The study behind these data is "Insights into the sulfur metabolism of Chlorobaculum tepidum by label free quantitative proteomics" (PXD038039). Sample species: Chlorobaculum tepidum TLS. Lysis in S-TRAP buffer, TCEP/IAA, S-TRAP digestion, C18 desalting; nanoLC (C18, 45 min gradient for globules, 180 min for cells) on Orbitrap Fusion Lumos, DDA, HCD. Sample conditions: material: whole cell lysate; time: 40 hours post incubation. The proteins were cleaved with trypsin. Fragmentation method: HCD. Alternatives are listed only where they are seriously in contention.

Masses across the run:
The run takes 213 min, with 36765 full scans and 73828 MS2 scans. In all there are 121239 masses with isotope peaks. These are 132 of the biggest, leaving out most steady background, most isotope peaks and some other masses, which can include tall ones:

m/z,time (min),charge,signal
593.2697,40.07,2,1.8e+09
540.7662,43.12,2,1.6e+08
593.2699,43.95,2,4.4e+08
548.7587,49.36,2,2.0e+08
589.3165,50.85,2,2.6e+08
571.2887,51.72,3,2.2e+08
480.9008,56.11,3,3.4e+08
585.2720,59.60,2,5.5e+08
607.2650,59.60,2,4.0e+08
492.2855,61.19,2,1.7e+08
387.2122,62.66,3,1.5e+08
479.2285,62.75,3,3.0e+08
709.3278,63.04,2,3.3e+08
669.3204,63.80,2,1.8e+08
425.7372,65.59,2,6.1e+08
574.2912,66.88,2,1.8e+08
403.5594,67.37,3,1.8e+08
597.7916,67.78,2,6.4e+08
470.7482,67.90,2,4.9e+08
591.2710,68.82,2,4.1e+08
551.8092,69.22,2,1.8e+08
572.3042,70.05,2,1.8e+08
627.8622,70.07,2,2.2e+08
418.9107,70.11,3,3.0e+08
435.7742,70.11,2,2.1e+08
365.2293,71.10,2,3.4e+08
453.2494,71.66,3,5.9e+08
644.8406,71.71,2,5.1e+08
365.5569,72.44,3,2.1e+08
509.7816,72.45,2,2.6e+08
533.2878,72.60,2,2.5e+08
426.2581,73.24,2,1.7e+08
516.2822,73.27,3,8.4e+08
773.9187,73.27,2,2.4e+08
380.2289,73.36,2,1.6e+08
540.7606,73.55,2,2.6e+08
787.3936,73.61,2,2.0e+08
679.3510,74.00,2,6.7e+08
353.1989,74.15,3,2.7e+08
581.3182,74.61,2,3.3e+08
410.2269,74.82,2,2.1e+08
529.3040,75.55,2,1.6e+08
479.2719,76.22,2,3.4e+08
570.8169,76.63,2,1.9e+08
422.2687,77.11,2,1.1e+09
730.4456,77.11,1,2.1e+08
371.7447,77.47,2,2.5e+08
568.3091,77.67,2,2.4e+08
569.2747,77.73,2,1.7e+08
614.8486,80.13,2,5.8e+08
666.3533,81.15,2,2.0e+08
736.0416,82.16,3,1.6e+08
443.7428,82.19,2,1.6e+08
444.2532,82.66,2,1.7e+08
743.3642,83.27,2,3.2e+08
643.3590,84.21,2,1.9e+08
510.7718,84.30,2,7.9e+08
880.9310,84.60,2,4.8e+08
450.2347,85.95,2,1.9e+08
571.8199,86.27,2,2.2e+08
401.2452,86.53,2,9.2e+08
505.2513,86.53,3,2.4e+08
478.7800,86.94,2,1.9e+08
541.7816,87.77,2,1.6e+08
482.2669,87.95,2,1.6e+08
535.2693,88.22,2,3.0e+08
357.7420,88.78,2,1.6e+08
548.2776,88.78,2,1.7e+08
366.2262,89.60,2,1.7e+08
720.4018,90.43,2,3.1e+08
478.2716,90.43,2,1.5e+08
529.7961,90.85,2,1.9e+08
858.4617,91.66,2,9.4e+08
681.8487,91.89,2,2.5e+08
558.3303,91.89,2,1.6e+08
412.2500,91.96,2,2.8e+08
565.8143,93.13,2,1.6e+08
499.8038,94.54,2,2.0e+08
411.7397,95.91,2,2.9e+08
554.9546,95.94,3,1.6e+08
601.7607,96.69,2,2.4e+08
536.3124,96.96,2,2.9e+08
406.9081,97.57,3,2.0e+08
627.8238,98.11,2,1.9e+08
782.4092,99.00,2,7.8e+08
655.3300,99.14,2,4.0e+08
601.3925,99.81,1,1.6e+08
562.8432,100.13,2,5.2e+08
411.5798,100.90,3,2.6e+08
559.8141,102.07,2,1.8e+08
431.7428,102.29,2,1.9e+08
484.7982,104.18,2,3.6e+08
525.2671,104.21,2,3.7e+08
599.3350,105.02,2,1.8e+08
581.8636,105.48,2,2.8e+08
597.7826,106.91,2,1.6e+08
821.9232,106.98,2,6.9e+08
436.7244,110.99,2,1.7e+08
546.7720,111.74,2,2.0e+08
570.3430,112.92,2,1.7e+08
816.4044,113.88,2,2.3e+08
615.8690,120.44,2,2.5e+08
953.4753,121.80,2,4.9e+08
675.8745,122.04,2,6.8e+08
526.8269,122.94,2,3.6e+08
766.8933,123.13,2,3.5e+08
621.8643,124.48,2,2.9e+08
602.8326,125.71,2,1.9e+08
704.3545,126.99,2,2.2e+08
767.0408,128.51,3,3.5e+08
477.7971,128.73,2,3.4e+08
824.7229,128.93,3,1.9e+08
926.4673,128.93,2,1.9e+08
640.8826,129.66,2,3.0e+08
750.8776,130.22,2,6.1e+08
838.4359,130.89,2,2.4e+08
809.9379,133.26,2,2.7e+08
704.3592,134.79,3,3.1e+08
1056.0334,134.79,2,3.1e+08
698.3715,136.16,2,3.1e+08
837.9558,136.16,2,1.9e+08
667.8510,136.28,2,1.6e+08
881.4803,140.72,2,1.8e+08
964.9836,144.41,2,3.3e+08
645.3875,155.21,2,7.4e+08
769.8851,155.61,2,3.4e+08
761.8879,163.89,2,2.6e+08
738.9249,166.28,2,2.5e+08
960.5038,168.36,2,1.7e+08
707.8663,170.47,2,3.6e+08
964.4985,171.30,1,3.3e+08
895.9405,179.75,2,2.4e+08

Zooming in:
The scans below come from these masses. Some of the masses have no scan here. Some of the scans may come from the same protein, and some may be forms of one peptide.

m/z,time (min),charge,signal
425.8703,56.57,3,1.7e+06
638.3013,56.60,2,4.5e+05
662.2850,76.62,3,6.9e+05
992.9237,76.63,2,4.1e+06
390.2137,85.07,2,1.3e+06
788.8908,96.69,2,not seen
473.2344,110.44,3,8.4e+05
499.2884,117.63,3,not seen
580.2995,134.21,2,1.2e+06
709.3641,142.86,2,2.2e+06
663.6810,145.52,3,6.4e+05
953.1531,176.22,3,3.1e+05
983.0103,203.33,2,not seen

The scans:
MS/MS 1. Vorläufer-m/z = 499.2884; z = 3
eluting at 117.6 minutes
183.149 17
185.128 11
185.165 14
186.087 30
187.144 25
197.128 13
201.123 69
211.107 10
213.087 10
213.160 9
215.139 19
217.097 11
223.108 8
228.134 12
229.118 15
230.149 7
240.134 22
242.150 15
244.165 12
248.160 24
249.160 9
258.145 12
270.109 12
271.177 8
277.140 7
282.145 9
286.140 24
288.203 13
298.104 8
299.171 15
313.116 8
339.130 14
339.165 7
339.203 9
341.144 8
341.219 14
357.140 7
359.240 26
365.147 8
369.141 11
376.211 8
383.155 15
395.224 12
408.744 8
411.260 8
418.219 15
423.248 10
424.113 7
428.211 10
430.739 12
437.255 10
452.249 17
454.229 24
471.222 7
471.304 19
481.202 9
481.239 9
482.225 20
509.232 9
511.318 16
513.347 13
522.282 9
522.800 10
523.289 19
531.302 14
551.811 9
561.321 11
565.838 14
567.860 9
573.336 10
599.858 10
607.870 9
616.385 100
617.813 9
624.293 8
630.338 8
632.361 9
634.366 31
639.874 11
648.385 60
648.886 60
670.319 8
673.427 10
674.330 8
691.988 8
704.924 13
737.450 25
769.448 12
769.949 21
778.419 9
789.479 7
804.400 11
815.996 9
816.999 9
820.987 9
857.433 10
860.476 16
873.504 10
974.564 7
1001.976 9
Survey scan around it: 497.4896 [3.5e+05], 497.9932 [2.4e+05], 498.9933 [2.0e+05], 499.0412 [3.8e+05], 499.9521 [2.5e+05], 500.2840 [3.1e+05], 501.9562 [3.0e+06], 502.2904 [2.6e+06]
Proposed sequence: DLHRPGLAIAGFTK - 90%
From: HPr kinase/phosphorylase (hprK, Q8KBZ7)
Marked peaks: 201.123 -> a2, 211.107 -> b2-H2O, 229.118 -> b2, 230.149 -> y2-H2O, 248.160 -> y2, 395.224 -> y3, 423.248 -> y12+++, 430.739 -> b8++, 452.249 -> y4, 522.282 -> b4, 522.800 -> b10++, 523.289 -> y5, 565.838 -> y11++, 634.366 -> y12++, 860.476 -> b8, 974.564 -> y10

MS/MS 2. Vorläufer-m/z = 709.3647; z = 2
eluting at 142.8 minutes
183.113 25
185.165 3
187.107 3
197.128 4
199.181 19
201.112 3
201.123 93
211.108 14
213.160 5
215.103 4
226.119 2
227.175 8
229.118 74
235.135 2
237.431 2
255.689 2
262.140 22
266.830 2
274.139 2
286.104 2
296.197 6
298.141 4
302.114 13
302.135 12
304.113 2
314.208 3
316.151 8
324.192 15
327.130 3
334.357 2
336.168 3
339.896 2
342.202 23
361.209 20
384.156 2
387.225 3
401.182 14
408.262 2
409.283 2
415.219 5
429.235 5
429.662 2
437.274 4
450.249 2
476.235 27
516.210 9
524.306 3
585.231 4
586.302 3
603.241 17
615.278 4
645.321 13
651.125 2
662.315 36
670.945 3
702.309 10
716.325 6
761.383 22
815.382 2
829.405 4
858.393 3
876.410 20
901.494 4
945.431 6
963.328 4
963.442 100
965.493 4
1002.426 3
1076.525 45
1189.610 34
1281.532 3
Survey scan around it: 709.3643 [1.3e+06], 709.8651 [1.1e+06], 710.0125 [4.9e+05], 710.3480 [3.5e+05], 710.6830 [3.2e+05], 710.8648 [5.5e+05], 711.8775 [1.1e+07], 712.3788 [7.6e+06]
Proposed sequence: EVLLSDVWDVDK - 99%
From: DNA-binding response regulator (CT0656, Q8KEN1)
Marked peaks: 185.165 -> int(VL-CO), 187.107 -> int(DV-CO), 199.181 -> int(LL-CO), 201.123 -> a2, 211.108 -> b2-H2O, 213.160 -> int(VL), 215.103 -> int(DV), 227.175 -> int(LL), 229.118 -> b2, 262.140 -> y2, 298.141 -> int(LSD-H2O), 302.114 -> int(WD), 302.135 -> int(SDV), 314.208 -> a3, 316.151 -> int(LSD), 324.192 -> b3-H2O, 342.202 -> b3, 361.209 -> y3, 401.182 -> int(DVW), 415.219 -> int(LSDV), 429.235 -> int(LLSD), 437.274 -> b4-H2O, 476.235 -> y4, 516.210 -> int(DVWD), 524.306 -> b5-H2O, 586.302 -> y10-H2O++, 662.315 -> y5, 761.383 -> y6, 858.393 -> y7-H2O, 876.410 -> y7, 945.431 -> y8-H2O, 963.442 -> y8, 1076.525 -> y9, 1189.610 -> y10

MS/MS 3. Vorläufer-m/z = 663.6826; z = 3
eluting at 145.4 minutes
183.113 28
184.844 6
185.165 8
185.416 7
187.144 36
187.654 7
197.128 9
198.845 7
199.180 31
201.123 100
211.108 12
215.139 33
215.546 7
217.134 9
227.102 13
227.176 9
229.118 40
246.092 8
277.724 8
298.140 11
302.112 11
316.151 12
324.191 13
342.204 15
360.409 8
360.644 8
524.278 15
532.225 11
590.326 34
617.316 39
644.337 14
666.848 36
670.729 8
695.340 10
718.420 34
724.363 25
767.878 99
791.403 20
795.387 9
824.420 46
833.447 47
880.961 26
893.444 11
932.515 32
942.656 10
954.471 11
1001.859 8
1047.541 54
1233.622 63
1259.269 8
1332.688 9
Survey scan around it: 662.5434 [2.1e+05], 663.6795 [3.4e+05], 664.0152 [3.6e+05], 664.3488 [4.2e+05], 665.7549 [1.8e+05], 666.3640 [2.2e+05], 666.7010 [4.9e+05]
Relative to scan 2, the neutral mass is about 571.31 Da heavier. Recurring here: that scan's b2 and b3. Moved by the same mass: that scan's y2 to 833.447 (y7 here), y3 to 932.515 (y8 here), y4 to 1047.541 (y9 here), y5 to 1233.622 (y10 here), y6 to 1332.688 (y11 here).
Proposed sequence: EVLLSDVWDVDKSINTR - 99%
From: DNA-binding response regulator (CT0656, Q8KEN1)
Marked peaks: 199.180 -> int(LL-CO), 201.123 -> a2, 211.108 -> b2-H2O, 227.176 -> int(LL), 229.118 -> b2, 298.140 -> int(LSD-H2O), 302.112 -> int(WD), 316.151 -> int(LSD), 324.191 -> b3-H2O, 342.204 -> b3, 524.278 -> y9++, 590.326 -> y5, 617.316 -> y10++, 666.848 -> y11++, 718.420 -> y6, 724.363 -> y12++, 767.878 -> y13++, 824.420 -> y14++, 833.447 -> y7, 880.961 -> y15++, 932.515 -> y8, 1047.541 -> y9, 1233.622 -> y10, 1332.688 -> y11

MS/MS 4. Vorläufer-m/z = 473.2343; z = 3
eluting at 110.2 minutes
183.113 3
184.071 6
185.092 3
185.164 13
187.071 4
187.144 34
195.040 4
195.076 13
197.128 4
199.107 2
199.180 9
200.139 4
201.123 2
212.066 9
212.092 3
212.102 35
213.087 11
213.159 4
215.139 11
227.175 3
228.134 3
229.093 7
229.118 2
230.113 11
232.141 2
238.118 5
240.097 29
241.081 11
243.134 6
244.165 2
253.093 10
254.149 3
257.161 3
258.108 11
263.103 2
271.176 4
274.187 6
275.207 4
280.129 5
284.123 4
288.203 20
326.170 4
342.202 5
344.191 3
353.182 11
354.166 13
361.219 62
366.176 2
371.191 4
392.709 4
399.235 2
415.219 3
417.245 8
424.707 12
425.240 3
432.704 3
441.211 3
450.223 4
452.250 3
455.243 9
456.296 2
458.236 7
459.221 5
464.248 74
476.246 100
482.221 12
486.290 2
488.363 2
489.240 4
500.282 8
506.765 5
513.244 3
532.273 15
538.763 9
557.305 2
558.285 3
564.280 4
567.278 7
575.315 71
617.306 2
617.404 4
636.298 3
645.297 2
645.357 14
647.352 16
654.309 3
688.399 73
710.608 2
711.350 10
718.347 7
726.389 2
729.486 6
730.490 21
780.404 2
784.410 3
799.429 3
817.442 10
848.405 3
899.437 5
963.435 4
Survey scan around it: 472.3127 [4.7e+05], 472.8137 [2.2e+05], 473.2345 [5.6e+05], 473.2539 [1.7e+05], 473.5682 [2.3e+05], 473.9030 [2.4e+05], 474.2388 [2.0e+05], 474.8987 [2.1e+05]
Proposed sequence: NNIIDHFM(ox)EIR - 90%
From: HPr kinase/phosphorylase (hprK, Q8KBZ7)
Marked peaks: 212.066 -> b2-NH3, 229.093 -> b2, 271.176 -> y2-NH3, 288.203 -> y2, 392.709 -> y6-CH4SO++, 399.235 -> y3-H2O, 417.245 -> y3, 424.707 -> y6++, 450.223 -> y7-CH4SO++, 482.221 -> y7++, 500.282 -> y4-CH4SO, 506.765 -> y8-CH4SO++, 538.763 -> y8++, 564.280 -> y4, 647.352 -> y5-CH4SO, 711.350 -> y5, 784.410 -> y6-CH4SO, 848.405 -> y6, 899.437 -> y7-CH4SO, 963.435 -> y7

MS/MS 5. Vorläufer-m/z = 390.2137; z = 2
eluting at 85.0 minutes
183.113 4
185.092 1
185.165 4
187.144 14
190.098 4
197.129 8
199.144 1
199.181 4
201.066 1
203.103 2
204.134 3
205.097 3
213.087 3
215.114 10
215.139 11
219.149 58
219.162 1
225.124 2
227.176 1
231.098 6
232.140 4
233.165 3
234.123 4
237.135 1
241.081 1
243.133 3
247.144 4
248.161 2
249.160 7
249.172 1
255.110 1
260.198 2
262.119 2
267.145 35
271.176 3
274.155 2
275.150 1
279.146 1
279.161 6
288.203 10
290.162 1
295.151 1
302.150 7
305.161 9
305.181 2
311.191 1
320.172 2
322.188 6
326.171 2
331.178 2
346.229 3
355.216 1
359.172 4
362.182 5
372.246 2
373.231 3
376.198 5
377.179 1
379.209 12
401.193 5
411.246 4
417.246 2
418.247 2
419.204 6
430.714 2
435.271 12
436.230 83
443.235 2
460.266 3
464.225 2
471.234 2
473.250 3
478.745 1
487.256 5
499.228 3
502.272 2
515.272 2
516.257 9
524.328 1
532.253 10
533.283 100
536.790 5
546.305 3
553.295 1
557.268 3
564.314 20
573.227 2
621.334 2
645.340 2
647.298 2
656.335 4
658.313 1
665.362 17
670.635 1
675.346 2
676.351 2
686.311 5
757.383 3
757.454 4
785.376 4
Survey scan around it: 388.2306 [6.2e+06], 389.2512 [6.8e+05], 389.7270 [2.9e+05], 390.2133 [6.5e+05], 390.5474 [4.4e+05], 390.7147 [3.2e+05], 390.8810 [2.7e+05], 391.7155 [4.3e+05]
Proposed sequence: FVPGFGR - 90%
From: Isoprenylcysteine carboxylmethyltransferase family protein (CT1678, Q8KBV4)
Marked peaks: 197.129 -> int(VP), 205.097 -> int(GF), 215.114 -> y2-NH3, 219.149 -> a2, 232.140 -> y2, 247.144 -> b2, 262.119 -> int(GFG), 267.145 -> y5++, 302.150 -> int(PGF), 359.172 -> int(PGFG), 362.182 -> y3-NH3, 379.209 -> y3, 419.204 -> y4-NH3, 436.230 -> y4, 516.257 -> y5-NH3, 533.283 -> y5

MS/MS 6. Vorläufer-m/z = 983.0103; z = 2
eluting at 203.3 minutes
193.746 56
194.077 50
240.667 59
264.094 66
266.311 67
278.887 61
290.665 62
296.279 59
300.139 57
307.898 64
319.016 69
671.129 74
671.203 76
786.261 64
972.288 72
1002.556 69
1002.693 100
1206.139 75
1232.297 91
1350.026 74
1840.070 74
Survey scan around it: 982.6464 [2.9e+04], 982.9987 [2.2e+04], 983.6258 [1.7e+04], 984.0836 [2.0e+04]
Proposed sequence: unidentified

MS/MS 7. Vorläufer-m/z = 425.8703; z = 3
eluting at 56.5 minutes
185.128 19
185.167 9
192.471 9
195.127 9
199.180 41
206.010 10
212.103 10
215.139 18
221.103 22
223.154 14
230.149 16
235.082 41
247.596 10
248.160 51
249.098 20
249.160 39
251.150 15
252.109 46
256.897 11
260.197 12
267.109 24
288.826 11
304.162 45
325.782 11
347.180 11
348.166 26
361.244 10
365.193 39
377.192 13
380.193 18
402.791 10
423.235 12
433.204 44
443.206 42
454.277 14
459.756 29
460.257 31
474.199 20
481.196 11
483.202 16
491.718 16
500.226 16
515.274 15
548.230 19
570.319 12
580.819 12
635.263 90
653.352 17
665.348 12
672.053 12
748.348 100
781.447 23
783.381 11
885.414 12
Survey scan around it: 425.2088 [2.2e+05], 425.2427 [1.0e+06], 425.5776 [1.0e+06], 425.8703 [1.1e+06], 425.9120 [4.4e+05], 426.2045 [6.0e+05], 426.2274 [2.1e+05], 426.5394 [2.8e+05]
Proposed sequence: YLNHLSDEER - 99%
From: HPr kinase/phosphorylase (hprK, Q8KBZ7)
Marked peaks: 249.160 -> a2, 304.162 -> y2, 365.193 -> int(LNH), 433.204 -> y3, 443.206 -> y7++, 491.718 -> y8-NH3++, 500.226 -> y8++, 548.230 -> y4, 635.263 -> y5, 748.348 -> y6, 885.414 -> y7

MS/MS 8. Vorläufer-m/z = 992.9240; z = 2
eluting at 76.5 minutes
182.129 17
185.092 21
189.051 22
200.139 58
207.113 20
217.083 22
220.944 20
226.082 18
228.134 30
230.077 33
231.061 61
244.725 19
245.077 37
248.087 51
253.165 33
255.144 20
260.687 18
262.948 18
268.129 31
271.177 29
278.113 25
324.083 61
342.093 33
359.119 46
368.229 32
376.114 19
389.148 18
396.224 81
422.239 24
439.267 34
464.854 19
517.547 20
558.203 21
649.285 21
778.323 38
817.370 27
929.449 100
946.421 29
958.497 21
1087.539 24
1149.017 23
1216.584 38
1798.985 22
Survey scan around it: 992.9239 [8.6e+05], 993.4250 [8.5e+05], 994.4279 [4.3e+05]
Proposed sequence: AKAPAPSTSFEEYNDEND - 90%
From: HPr kinase/phosphorylase (hprK, Q8KBZ7)
Marked peaks: 182.129 -> b2-H2O, 200.139 -> b2, 230.077 -> y2-H2O, 231.061 -> y2-NH3, 248.087 -> y2, 253.165 -> b3-H2O, 271.177 -> b3, 359.119 -> y3-H2O, 368.229 -> b4, 422.239 -> b5-NH3, 439.267 -> b5, 649.285 -> int(PSTSFE), 958.497 -> b10, 1087.539 -> b11, 1216.584 -> b12

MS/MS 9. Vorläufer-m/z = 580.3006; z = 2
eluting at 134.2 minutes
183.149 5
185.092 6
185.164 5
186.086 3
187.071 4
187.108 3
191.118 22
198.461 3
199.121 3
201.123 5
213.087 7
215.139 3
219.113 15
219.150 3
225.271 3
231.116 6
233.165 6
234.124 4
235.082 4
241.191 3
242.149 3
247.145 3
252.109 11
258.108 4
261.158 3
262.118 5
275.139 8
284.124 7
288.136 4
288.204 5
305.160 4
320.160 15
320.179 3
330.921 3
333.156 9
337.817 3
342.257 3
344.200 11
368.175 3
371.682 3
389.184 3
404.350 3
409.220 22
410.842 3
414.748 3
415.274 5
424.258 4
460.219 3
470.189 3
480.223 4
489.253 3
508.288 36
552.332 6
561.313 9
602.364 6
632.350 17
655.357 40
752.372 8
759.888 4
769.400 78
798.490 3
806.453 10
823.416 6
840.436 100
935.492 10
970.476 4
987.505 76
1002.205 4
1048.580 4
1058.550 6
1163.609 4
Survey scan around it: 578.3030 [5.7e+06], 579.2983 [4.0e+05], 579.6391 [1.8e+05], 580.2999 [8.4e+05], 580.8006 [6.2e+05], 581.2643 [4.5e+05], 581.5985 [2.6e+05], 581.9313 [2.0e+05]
Proposed sequence: TAFANFVSFR - 99%
From: HPr kinase/phosphorylase (hprK, Q8KBZ7)
Marked peaks: 186.086 -> int(AN), 187.108 -> int(VS), 191.118 -> int(AF-CO), 219.113 -> int(AF), 219.150 -> int(FV-CO), 234.124 -> int(NF-CO), 247.145 -> int(FV), 262.118 -> int(NF), 305.160 -> y2-NH3, 320.160 -> b3, 333.156 -> int(FAN), 409.220 -> y3, 480.223 -> int(FANF), 508.288 -> y4, 655.357 -> y5, 752.372 -> y6-NH3, 769.400 -> y6, 823.416 -> y7-NH3, 840.436 -> y7, 970.476 -> y8-NH3, 987.505 -> y8, 1058.550 -> y9

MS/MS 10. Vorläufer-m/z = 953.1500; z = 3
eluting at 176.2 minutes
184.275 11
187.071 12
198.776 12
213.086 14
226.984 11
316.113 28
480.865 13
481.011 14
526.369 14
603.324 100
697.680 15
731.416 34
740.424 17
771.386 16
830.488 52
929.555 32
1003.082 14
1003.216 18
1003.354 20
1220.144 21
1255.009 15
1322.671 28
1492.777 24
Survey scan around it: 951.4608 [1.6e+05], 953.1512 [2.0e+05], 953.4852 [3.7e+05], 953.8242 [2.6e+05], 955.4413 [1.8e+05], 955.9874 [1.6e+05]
Proposed sequence: GEEIDKVFGFELGIDDYVVKPFSPR via the M+1 peak - 90%
From: DNA-binding response regulator (CT0656, Q8KEN1)
Marked peaks: 187.071 -> b2, 316.113 -> b3, 603.324 -> y5, 731.416 -> y6, 771.386 -> b7, 830.488 -> y7, 929.555 -> y8, 1322.671 -> y11, 1492.777 -> y13

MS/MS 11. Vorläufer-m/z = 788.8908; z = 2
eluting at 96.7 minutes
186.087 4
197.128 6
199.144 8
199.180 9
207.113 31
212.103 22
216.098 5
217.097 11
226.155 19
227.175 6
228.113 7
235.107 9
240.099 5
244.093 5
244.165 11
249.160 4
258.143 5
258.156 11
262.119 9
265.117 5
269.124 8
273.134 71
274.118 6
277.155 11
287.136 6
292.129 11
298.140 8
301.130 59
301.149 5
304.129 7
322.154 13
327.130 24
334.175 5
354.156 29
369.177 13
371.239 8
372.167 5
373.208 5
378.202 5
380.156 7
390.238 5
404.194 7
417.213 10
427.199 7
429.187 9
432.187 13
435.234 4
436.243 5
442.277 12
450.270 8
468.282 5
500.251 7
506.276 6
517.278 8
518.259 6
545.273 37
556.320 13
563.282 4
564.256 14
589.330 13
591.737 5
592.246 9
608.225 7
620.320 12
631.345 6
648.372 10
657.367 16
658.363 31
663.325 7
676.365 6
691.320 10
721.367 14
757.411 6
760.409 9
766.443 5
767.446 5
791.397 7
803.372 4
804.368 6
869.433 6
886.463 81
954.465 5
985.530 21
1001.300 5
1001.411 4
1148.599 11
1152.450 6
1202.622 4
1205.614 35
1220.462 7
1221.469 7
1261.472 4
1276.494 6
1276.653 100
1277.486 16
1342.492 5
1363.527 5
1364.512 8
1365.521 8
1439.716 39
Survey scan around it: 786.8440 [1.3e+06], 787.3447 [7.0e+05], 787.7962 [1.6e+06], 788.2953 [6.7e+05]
Proposed sequence: HYAGYVPAEALTER - 99%
From: HPr kinase/phosphorylase (hprK, Q8KBZ7)
Marked peaks: 197.128 -> int(VP), 207.113 -> int(YA-CO), 235.107 -> int(YA), 273.134 -> a2, 287.136 -> y2-NH3, 292.129 -> int(YAG), 298.140 -> int(PAE), 301.130 -> b2, 354.156 -> b3-H2O, 369.177 -> int(PAEA), 372.167 -> b3, 417.213 -> int(GYVP), 429.187 -> b4, 564.256 -> a5, 589.330 -> y5, 592.246 -> b5, 663.325 -> a6, 691.320 -> b6, 869.433 -> y8-NH3, 886.463 -> y8, 985.530 -> y9, 1148.599 -> y10, 1205.614 -> y11, 1276.653 -> y12, 1439.716 -> y13

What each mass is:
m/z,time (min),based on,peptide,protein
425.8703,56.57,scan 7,YLNHLSDEER,hprK
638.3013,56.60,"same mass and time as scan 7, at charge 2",YLNHLSDEER,hprK
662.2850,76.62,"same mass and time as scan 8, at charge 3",AKAPAPSTSFEEYNDEND,hprK
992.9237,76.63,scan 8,AKAPAPSTSFEEYNDEND,hprK
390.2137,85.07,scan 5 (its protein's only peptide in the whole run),FVPGFGR,Isoprenylcysteine carboxylmethyltransferase family protein (Q8KBV4) (rests on one peptide)
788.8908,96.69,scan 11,HYAGYVPAEALTER,hprK
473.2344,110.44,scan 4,NNIIDHFM(ox)EIR,hprK
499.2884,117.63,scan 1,DLHRPGLAIAGFTK,hprK
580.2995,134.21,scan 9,TAFANFVSFR,hprK
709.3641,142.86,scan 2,EVLLSDVWDVDK,DNA-binding response regulator (Q8KEN1)
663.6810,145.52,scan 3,EVLLSDVWDVDKSINTR,DNA-binding response regulator (Q8KEN1)
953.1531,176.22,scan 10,GEEIDKVFGFELGIDDYVVKPFSPR via the M+1 peak,DNA-binding response regulator (Q8KEN1)
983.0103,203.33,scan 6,unlabelled,-

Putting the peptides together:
- Scans 1, 4, 7, 8, 9 and 11: 6 peptides of HPr kinase/phosphorylase (hprK, Q8KBZ7). These scans cover residues 47-60, 77-86, 88-97, 210-220, 302-315 and 325-342 of its 342 residues.
- Scans 2, 3 and 10: 3 peptides of DNA-binding response regulator (CT0656, Q8KEN1). These scans cover residues 87-111 and 180-196 of its 236 residues.